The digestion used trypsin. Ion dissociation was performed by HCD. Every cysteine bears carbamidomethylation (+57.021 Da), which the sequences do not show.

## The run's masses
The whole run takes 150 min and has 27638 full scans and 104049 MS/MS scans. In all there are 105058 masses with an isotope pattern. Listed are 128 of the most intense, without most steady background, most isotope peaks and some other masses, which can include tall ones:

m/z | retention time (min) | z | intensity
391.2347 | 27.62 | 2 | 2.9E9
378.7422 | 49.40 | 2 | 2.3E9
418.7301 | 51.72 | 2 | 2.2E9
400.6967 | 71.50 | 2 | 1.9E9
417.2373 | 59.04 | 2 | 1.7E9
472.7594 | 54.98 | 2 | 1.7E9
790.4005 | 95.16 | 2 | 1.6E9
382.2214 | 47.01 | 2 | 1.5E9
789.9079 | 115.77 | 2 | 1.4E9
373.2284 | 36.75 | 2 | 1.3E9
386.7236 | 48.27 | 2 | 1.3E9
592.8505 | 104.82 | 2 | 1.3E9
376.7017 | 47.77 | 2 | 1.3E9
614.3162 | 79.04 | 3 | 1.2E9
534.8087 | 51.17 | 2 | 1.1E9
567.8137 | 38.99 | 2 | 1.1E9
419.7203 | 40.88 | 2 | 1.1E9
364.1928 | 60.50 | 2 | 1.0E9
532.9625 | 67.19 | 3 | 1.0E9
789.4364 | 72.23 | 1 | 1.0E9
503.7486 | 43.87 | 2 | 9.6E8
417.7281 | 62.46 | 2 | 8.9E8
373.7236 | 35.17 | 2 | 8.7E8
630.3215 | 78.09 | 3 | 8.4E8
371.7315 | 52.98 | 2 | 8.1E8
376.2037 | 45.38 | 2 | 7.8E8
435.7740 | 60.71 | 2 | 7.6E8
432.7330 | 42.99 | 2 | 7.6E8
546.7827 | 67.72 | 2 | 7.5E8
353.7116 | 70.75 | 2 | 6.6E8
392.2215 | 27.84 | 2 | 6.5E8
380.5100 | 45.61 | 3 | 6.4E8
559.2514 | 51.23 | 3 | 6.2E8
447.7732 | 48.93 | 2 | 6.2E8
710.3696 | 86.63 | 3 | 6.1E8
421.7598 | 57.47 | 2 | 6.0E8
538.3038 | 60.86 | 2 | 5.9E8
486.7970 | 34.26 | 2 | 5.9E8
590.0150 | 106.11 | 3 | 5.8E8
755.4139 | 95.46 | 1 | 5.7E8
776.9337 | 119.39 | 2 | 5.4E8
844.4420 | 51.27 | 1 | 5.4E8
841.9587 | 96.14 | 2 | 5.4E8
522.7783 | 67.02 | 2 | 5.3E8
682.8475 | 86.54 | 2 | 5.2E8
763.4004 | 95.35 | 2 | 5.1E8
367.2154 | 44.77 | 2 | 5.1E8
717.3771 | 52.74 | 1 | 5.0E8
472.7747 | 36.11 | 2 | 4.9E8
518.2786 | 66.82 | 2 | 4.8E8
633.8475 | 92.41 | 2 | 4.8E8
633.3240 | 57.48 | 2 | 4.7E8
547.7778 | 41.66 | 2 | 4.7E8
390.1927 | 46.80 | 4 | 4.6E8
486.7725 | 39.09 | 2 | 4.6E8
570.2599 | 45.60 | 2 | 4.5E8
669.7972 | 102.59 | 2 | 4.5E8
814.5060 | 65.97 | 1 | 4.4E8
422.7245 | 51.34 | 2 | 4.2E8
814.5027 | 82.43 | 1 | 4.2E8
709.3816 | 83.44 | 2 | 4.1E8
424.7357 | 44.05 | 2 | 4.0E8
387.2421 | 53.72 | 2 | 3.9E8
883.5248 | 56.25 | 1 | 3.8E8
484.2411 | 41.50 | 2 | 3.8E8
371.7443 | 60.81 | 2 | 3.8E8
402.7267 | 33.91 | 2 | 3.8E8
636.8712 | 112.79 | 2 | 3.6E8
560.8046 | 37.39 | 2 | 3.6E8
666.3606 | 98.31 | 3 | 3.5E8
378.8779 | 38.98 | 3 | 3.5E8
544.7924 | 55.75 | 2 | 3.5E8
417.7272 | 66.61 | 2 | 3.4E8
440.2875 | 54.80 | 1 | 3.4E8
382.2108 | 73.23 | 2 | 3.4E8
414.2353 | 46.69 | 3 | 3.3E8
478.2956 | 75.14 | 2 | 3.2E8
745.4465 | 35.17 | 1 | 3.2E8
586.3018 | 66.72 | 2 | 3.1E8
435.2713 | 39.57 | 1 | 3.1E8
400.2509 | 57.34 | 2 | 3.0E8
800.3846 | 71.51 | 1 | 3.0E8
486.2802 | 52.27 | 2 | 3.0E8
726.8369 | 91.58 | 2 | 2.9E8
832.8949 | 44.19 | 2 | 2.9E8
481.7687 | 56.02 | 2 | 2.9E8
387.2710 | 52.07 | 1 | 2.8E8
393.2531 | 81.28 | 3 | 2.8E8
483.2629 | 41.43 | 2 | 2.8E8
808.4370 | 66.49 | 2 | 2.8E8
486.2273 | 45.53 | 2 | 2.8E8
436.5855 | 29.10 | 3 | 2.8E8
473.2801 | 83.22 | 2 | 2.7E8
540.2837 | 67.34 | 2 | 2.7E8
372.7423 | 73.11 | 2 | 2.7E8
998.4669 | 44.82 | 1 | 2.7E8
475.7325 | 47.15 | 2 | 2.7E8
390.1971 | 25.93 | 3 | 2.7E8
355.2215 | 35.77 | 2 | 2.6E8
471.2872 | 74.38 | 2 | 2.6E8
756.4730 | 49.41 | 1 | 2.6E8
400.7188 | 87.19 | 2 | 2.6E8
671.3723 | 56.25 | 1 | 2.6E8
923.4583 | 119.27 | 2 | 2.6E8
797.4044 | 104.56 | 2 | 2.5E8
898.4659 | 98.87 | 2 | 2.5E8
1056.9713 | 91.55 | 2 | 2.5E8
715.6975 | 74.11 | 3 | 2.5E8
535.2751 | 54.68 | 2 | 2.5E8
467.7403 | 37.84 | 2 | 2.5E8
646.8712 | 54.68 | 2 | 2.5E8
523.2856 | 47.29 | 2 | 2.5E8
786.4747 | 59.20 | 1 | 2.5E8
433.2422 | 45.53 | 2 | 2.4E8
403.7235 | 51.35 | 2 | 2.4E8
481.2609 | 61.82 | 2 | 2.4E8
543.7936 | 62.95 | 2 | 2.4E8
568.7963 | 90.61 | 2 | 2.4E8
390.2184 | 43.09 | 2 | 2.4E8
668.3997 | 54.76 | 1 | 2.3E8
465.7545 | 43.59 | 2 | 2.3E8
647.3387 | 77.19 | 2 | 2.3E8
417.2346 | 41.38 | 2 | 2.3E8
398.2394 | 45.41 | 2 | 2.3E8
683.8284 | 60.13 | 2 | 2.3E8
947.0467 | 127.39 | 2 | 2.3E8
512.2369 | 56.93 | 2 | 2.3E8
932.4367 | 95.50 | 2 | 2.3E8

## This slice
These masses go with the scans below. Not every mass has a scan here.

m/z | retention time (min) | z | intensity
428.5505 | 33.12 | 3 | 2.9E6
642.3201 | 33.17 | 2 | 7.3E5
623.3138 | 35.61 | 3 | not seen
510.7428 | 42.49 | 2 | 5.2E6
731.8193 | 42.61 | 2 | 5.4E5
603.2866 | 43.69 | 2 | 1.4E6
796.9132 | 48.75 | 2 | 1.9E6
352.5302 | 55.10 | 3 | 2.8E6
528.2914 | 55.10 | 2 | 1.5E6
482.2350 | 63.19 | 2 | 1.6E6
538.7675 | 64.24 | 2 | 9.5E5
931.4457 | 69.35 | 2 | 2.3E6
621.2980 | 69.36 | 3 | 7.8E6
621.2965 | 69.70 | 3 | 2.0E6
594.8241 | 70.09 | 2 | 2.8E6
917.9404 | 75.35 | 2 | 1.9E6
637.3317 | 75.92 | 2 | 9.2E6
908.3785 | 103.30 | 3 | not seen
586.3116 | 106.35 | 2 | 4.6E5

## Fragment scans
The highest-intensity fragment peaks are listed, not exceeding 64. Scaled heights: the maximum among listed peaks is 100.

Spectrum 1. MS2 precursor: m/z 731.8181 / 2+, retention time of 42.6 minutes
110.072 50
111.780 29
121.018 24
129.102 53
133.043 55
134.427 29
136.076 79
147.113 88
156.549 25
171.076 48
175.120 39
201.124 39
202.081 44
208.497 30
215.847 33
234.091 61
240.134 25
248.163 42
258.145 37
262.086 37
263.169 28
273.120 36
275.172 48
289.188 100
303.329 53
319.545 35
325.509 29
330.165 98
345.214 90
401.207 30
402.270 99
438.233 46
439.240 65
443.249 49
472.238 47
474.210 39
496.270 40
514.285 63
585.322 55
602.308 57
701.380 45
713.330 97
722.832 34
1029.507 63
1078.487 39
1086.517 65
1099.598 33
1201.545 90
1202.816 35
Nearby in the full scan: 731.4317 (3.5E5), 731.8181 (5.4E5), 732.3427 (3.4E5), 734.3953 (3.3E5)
Assignments: 345.214 is y3; 1201.545 is y11; 147.113 is y1; 1086.517 is y10; 1029.507 is y9; 234.091 is a2; 602.308 is y5; 133.043 is a1; 129.102 is y1-H2O; 701.380 is y6; 248.163 is y2; 262.086 is b2
First choice: CTDGPCAVEQPTK [99%]

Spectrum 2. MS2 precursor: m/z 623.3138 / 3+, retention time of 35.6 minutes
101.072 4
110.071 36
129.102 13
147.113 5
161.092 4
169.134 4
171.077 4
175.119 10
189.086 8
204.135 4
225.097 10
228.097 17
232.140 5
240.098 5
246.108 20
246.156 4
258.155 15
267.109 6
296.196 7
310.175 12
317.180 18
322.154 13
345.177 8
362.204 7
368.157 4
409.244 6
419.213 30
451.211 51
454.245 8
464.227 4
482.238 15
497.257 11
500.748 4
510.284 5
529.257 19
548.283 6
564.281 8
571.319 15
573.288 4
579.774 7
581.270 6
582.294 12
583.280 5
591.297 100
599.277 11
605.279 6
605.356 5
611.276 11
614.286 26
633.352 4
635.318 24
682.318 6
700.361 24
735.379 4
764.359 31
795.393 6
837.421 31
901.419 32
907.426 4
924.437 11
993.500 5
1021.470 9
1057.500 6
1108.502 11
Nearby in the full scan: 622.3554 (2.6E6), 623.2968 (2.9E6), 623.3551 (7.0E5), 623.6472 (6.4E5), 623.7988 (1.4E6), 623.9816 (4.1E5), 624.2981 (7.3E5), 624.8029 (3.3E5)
Assignments: 129.102 is y1-H2O; 599.277 is b5; 345.177 is y6++; 581.270 is b5-H2O; 795.393 is b7; 147.113 is y1; 240.098 is b2-H2O; 464.227 is y8-H2O++; 101.072 is Q immonium; 368.157 is b3-H2O
First choice: EQQNVPVQQQQQGQTK [90%]

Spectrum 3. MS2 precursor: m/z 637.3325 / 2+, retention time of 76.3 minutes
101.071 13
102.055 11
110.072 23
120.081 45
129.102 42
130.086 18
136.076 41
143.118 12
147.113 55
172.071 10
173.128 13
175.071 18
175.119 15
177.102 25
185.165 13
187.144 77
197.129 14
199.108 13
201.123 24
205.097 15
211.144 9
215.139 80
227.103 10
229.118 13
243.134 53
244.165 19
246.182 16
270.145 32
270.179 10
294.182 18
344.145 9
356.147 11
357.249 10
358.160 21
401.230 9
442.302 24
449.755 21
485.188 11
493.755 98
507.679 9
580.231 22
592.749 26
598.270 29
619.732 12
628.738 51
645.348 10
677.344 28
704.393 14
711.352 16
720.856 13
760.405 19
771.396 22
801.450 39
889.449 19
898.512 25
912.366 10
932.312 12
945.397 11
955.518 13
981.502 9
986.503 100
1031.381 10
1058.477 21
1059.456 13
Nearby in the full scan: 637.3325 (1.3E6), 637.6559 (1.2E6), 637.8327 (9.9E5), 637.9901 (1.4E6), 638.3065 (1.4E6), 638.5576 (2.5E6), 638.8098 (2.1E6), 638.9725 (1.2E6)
Assignments: 147.113 is y1; 120.081 is F immonium; 129.102 is y1-H2O; 136.076 is Y immonium; 801.450 is y7; 177.102 is a2; 898.512 is y8; 449.755 is y8++; 244.165 is y2; 130.086 is y1-NH3; 205.097 is b2; 704.393 is y6; 955.518 is y9; 357.249 is y3; 401.230 is y7++
First choice: GFNGPPPSYLPK [95%]

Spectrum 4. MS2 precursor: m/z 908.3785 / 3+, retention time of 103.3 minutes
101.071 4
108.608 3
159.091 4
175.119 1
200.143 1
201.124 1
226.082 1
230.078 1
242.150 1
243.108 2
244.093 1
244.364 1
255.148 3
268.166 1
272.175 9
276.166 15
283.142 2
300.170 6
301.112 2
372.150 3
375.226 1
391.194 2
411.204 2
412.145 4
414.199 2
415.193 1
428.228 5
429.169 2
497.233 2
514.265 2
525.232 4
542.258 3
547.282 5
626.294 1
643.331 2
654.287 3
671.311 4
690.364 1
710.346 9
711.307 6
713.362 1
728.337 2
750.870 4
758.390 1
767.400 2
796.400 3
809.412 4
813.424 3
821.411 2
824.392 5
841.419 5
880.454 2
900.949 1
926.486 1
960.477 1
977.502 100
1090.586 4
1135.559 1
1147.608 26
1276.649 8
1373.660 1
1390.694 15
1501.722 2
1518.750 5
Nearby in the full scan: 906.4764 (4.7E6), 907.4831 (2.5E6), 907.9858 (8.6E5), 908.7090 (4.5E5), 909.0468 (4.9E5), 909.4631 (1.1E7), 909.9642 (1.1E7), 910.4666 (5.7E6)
Assignments: 821.411 is y7; 411.204 is y7++; 1135.559 is y10; 230.078 is b2; 690.364 is y6; 375.226 is y3
First choice: NDSNDDNNGNNNNDASNLMESVLDK [60%]; other [40%]

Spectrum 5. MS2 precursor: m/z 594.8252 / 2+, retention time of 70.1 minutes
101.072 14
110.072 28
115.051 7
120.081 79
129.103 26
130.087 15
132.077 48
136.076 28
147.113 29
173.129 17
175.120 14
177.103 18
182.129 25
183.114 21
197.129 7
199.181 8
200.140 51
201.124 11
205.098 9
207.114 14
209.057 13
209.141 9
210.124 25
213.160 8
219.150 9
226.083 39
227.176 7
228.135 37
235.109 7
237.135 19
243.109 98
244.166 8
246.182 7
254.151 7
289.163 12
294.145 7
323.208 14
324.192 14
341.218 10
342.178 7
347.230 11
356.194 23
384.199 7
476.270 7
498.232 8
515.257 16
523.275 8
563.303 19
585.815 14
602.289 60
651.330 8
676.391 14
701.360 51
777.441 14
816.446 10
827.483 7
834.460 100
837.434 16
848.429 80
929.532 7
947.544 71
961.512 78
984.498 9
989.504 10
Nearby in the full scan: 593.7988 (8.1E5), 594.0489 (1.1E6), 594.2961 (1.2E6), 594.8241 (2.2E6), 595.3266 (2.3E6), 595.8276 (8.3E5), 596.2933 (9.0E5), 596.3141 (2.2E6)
Assignments: 848.429 is y7; 120.081 is F immonium; 961.512 is y8; 602.289 is y5; 200.140 is a2; 701.360 is y6; 228.135 is b2; 210.124 is b2-H2O; 515.257 is y4; 585.815 is precursor-H2O++; 101.072 is a1; 323.208 is b3-H2O; 324.192 is b3-NH3; 175.120 is y1; 289.163 is y2; 341.218 is b3; 498.232 is y4-NH3; 342.178 is y6-H2O++
First choice: QVIFVSPENR [99%]

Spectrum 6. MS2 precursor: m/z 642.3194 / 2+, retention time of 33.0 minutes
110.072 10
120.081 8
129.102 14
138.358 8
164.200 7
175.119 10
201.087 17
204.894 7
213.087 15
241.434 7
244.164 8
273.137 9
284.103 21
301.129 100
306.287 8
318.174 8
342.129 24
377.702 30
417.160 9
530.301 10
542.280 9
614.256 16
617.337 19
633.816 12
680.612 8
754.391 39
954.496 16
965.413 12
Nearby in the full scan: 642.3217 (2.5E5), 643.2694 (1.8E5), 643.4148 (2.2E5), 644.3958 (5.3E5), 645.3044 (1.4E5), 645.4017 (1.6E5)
Assignments: 754.391 is y7; 377.702 is y7++; 617.337 is y6; 201.087 is b2; 954.496 is y9; 633.816 is precursor-NH3++; 175.119 is y1; 530.301 is y5; 110.072 is H immonium; 542.280 is y10++; 417.160 is b4
First choice: AEESIHSGNALR [99%]

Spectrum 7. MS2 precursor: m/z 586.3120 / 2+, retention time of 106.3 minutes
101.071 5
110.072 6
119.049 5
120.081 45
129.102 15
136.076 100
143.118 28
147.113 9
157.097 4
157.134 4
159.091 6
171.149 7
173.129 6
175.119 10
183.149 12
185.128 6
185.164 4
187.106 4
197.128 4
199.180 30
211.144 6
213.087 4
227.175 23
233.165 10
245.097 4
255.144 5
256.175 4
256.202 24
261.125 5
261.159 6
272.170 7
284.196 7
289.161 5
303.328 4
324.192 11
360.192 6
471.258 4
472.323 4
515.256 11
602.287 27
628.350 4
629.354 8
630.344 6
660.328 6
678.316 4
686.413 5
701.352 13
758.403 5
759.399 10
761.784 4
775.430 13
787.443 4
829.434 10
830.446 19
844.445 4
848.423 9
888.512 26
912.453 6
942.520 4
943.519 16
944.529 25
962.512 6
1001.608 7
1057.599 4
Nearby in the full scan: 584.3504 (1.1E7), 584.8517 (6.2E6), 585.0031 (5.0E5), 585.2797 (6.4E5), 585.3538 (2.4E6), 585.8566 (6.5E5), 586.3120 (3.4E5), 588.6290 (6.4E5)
Relative to scan 5, this peptide measures about 17.03 Da lighter. The peaks in common include that scan's y1, y2, y4, y5, y6 and y7. Shifted by that mass: that scan's b3 to 324.192.
Assignments: 120.081 is F immonium; 602.287 is y5; 701.352 is y6; 324.192 is b3; 515.256 is y4; 175.119 is y1; 848.423 is y7; 101.071 is Q immonium; 289.161 is y2; 471.258 is b4
First choice: [Gln->pyro-Glu]-QVIFVSPENR [99%]

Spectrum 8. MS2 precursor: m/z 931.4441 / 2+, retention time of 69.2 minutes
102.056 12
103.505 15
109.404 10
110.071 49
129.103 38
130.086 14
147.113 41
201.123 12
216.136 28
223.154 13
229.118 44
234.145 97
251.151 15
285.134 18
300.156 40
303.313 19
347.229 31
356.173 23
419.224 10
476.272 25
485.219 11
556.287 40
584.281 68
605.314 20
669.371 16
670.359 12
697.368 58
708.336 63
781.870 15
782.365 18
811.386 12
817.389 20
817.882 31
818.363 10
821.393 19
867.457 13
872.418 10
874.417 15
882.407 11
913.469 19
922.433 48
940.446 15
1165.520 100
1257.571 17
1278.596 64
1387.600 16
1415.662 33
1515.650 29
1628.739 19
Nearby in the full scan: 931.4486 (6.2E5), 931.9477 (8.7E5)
Assignments: 1165.520 is y10; 234.145 is y2; 584.281 is b5; 1278.596 is y11; 708.336 is y12++; 697.368 is b6; 110.071 is H immonium; 922.433 is y8; 229.118 is b2; 147.113 is y1; 300.156 is b3; 556.287 is a5; 129.103 is y1-H2O; 1415.662 is y12; 347.229 is y3; 1515.650 is b13; 216.136 is y2-H2O; 476.272 is y4; 356.173 is internal-AFH; 817.389 is y14++; 605.314 is y5; 821.393 is y7; 1628.739 is b14; 285.134 is internal-FH; 782.365 is y13++ M+1; 1257.571 is b11; 669.371 is a6; 251.151 is internal-HI; 940.446 is b8; 781.870 is y13++; 130.086 is y1-NH3; 223.154 is internal-HI-CO; 201.123 is a2; 102.056 is E immonium
First choice: VEAFHINETTDEEISK [99%]

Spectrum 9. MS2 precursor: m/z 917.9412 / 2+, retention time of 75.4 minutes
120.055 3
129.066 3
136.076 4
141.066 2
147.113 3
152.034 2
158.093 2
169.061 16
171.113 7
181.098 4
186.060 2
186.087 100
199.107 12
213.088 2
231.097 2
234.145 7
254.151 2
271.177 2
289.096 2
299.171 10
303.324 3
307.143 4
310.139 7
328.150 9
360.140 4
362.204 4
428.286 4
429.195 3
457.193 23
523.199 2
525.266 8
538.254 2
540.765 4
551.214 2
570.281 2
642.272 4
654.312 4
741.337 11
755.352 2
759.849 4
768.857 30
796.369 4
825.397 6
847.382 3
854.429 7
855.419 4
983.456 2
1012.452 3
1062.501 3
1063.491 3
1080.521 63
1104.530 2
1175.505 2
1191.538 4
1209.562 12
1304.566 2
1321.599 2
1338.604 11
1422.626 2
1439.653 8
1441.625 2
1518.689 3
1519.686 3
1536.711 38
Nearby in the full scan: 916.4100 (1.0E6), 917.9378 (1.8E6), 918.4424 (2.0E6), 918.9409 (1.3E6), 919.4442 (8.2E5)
Assignments: 186.087 is b2; 1080.521 is y9; 1536.711 is y13; 768.857 is y13++; 457.193 is internal-PTEE; 169.061 is b2-NH3; 1209.562 is y10; 199.107 is internal-PT; 741.337 is y6; 1338.604 is y11; 299.171 is b3; 328.150 is internal-PTE; 525.266 is y4; 1439.653 is y12; 171.113 is internal-PT-CO; 310.139 is internal-PTE-H2O; 854.429 is y7; 234.145 is y2; 825.397 is y14++; 540.765 is y9++; 759.849 is y13-H2O++; 360.140 is internal-TEE; 654.312 is y5; 181.098 is internal-PT-H2O; 362.204 is y3; 136.076 is Y immonium; 1519.686 is y13-NH3; 1062.501 is y9-H2O; 1063.491 is y9-NH3; 1518.689 is y13-H2O; 147.113 is y1; 231.097 is internal-TE; 755.352 is b7; 1422.626 is y12-NH3; 271.177 is a3; 213.088 is internal-TE-H2O; 158.093 is a2
First choice: GQIPTEEPELSEYQSK [99%]

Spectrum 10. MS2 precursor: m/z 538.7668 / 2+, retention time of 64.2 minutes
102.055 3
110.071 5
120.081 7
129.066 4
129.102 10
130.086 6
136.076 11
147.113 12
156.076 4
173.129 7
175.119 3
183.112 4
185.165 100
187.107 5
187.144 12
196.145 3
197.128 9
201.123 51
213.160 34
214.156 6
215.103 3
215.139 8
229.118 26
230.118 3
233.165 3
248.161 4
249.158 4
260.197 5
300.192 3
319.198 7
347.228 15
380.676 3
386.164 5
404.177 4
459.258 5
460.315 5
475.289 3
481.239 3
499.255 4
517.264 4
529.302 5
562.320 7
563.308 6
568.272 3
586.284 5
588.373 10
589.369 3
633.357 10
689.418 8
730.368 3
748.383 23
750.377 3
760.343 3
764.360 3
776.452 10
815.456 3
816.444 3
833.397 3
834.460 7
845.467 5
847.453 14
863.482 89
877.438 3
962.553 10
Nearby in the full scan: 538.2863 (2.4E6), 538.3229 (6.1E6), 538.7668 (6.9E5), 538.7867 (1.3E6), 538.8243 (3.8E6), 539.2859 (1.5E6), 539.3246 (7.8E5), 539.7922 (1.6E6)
Assignments: 347.228 is y3; 147.113 is y1; 129.102 is y1-H2O; 130.086 is y1-NH3; 260.197 is y2; 475.289 is y4; 102.055 is E immonium
First choice: ASAEAGDQSIK [70%]; other [30%]

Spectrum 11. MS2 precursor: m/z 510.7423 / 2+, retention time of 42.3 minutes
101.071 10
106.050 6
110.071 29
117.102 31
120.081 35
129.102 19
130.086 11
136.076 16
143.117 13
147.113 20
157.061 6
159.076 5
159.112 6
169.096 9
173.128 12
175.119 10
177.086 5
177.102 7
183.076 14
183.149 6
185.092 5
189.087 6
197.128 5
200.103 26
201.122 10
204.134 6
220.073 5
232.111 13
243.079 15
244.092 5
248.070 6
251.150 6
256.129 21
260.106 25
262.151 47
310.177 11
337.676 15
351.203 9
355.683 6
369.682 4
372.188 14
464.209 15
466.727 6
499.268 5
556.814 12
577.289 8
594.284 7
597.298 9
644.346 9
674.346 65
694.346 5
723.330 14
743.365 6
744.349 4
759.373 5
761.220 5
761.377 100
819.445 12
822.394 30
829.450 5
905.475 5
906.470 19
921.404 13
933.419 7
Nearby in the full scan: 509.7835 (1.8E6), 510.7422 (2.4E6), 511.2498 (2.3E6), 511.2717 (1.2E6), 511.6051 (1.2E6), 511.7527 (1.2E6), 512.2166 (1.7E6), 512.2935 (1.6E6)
Assignments: 761.377 is y7; 674.346 is y6; 262.151 is y2; 260.106 is b2; 464.209 is y4; 337.676 is y6++; 372.188 is y7-H2O++; 232.111 is a2; 921.404 is y8; 175.119 is y1; 577.289 is y5; 743.365 is y7-H2O; 744.349 is y7-NH3
First choice: VCSPISDSR [99%]

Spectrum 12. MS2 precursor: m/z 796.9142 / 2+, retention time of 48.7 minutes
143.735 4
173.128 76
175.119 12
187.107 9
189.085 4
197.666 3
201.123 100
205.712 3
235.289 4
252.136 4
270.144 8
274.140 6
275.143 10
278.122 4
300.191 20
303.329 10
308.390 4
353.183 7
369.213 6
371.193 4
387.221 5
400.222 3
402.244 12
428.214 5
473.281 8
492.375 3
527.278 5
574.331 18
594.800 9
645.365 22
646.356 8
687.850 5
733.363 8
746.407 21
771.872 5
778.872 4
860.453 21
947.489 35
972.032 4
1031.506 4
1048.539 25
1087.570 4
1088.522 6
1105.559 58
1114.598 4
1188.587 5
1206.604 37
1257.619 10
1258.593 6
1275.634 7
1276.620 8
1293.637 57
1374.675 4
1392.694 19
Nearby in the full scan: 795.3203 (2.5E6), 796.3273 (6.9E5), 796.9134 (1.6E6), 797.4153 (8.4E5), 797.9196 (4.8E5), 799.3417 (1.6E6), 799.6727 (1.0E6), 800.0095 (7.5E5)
Assignments: 201.123 is b2; 173.128 is a2; 1105.559 is y12; 1293.637 is y14; 1206.604 is y13; 947.489 is y10; 1048.539 is y11; 645.365 is y7; 860.453 is y9; 746.407 is y8; 300.191 is b3; 1392.694 is y15; 574.331 is y6; 402.244 is y4; 175.119 is y1; 594.800 is y13-H2O++; 187.107 is internal-VS; 733.363 is b8; 473.281 is y5; 1276.620 is y14-NH3; 1275.634 is y14-H2O; 274.140 is internal-TAT; 1088.522 is y12-NH3; 369.213 is b4-H2O; 687.850 is y15-H2O++; 527.278 is b6-H2O; 1188.587 is y13-H2O; 387.221 is b4; 1374.675 is y15-H2O; 1031.506 is y11-NH3; 189.085 is internal-ST
First choice: TVVSTGTSNTATAGAVR [99%]

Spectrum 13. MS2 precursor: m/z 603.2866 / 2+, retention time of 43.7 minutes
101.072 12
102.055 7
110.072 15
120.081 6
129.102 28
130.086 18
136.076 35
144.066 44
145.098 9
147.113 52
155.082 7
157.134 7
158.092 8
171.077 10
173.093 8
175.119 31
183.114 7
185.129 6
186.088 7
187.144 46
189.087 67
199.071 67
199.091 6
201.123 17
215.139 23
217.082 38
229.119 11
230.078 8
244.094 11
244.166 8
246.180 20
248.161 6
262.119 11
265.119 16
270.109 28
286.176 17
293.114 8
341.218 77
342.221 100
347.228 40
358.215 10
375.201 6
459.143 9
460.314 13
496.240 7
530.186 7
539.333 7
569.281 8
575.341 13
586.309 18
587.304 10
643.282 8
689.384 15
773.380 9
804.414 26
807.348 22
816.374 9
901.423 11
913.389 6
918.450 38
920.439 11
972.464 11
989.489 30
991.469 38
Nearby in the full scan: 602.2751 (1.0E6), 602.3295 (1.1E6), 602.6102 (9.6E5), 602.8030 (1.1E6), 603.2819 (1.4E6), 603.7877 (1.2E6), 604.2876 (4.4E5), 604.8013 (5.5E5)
Assignments: 199.071 is b2-H2O; 189.087 is a2; 147.113 is y1; 347.228 is y3; 217.082 is b2; 918.450 is y8; 989.489 is y9; 270.109 is b3-H2O; 129.102 is y1-H2O; 804.414 is y7; 246.180 is y2; 130.086 is y1-NH3; 689.384 is y6; 460.314 is y4; 575.341 is y5; 972.464 is y9-NH3; 901.423 is y8-NH3; 459.143 is internal-NDND
First choice: DTANDNDITVK [99%]

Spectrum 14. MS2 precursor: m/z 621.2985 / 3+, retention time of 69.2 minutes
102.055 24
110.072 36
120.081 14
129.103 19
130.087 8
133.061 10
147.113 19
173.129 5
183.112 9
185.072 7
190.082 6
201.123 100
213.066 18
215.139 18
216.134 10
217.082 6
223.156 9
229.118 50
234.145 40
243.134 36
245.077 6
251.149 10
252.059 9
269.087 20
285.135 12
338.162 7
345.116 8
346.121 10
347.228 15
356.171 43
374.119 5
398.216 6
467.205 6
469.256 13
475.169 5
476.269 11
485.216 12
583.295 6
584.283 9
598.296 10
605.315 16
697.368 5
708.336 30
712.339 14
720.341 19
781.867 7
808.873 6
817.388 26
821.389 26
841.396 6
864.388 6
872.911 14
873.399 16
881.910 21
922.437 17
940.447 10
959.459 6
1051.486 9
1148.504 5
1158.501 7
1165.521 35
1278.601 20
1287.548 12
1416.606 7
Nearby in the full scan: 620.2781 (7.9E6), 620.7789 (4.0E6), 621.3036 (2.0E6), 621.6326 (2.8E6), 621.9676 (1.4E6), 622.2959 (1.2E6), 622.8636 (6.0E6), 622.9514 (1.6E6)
Same neutral mass as scan 8, in a different charge state and at about the same time. Shared peaks include that scan's y5, y7, y8, y10, y11, y12++, y13++ and y14++.
Assignments: 201.123 is a2; 229.118 is b2; 356.171 is internal-AFH; 234.145 is y2; 110.072 is H immonium; 243.134 is internal-EI; 1165.521 is y10; 708.336 is y12++; 817.388 is y14++; 821.389 is y7; 102.055 is E immonium; 881.910 is y15++; 1278.601 is y11; 720.341 is y6; 129.103 is y1-H2O; 147.113 is y1; 215.139 is internal-EI-CO; 922.437 is y8; 605.315 is y5; 873.399 is y15-NH3++; 347.228 is y3; 872.911 is y15-H2O++; 120.081 is F immonium; 469.256 is internal-AFHI; 485.216 is internal-EAFH; 285.135 is internal-FH; 476.269 is y4; 251.149 is internal-HI; 216.134 is y2-H2O; 940.447 is b8; 584.283 is b5; 223.156 is internal-HI-CO; 1051.486 is y9; 130.087 is y1-NH3; 781.867 is y13++; 398.216 is internal-FHI; 217.082 is internal-TD; 808.873 is y14-NH3++; 245.077 is internal-DE; 374.119 is internal-DEE; 697.368 is b6; 1148.504 is y10-NH3; 475.169 is internal-TDEE
First choice: VEAFHINETTDEEISK [99%]

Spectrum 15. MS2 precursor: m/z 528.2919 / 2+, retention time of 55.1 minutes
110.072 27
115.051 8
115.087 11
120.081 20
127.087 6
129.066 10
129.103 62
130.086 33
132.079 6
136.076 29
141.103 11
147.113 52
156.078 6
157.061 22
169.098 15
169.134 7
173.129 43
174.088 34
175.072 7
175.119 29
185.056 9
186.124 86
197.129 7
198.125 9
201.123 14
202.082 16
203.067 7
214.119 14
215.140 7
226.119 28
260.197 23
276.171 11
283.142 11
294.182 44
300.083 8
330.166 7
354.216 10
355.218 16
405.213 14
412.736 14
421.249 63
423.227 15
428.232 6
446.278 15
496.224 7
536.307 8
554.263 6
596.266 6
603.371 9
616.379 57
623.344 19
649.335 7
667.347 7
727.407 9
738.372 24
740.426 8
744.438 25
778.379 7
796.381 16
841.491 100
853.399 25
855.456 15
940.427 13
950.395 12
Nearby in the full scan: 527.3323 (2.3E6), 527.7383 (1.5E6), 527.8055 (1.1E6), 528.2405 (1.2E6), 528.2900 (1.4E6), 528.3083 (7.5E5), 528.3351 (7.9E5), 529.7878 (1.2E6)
Assignments: 129.103 is y1-H2O; 147.113 is y1; 173.129 is a2; 130.086 is y1-NH3; 110.072 is H immonium; 260.197 is y2; 796.381 is b7; 855.456 is y7; 201.123 is b2; 603.371 is y5; 740.426 is y6; 778.379 is b7-H2O; 649.335 is b6-H2O; 667.347 is b6; 428.232 is y7++; 554.263 is b5
First choice: SLDHTLELK [99%]
Probable second peptide in the scan: NSDDSLEFK, charge 2, m/z 527.74; its peaks: 202.082 is b2; 294.182 is y2; 423.227 is y3; 536.307 is y4; 853.399 is y7; 940.427 is y8

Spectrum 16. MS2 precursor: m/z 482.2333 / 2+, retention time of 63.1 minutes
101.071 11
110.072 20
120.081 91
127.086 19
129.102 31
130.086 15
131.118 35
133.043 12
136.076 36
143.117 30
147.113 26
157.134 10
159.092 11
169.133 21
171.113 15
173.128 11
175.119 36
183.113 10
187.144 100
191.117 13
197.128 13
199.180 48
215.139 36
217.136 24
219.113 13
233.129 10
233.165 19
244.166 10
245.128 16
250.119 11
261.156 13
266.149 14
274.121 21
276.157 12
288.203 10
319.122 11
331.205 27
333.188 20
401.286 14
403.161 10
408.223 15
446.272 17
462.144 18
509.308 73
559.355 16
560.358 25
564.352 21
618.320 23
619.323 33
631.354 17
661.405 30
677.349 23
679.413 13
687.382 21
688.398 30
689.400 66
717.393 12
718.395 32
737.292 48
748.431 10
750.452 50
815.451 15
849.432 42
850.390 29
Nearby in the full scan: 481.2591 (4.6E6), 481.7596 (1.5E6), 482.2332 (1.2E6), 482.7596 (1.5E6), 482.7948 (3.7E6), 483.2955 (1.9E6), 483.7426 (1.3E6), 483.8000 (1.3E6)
Assignments: 737.292 is y5; 199.180 is a2; 129.102 is y1-H2O; 850.390 is y6; 147.113 is y1; 130.086 is y1-NH3; 276.157 is y2; 133.043 is C(cam) immonium; 159.092 is W immonium
First choice: IICWDEK [90%]
Probable second peptide in the scan: LCELIGTR, charge 2, m/z 481.26; its peaks: 175.119 is y1; 274.121 is b2; 333.188 is y3; 403.161 is b3; 446.272 is y4; 559.355 is y5; 688.398 is y6

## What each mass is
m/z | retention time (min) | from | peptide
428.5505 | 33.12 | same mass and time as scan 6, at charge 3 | AEESIHSGNALR
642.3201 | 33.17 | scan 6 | AEESIHSGNALR
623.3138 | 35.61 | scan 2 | EQQNVPVQQQQQGQTK
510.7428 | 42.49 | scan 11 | VCSPISDSR
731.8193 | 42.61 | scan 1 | CTDGPCAVEQPTK
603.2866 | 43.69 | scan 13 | DTANDNDITVK
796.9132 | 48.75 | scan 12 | TVVSTGTSNTATAGAVR
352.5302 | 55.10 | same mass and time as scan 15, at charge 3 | SLDHTLELK
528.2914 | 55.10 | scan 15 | SLDHTLELK
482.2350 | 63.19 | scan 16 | IICWDEK
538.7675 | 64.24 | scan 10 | ASAEAGDQSIK (uncertain)
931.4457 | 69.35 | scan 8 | VEAFHINETTDEEISK
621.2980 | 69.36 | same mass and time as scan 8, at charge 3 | VEAFHINETTDEEISK
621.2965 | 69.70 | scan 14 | VEAFHINETTDEEISK
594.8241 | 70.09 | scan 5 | QVIFVSPENR
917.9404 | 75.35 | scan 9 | GQIPTEEPELSEYQSK
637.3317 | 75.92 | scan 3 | GFNGPPPSYLPK
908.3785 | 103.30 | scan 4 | NDSNDDNNGNNNNDASNLMESVLDK (uncertain)
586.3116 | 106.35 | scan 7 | [Gln->pyro-Glu]-QVIFVSPENR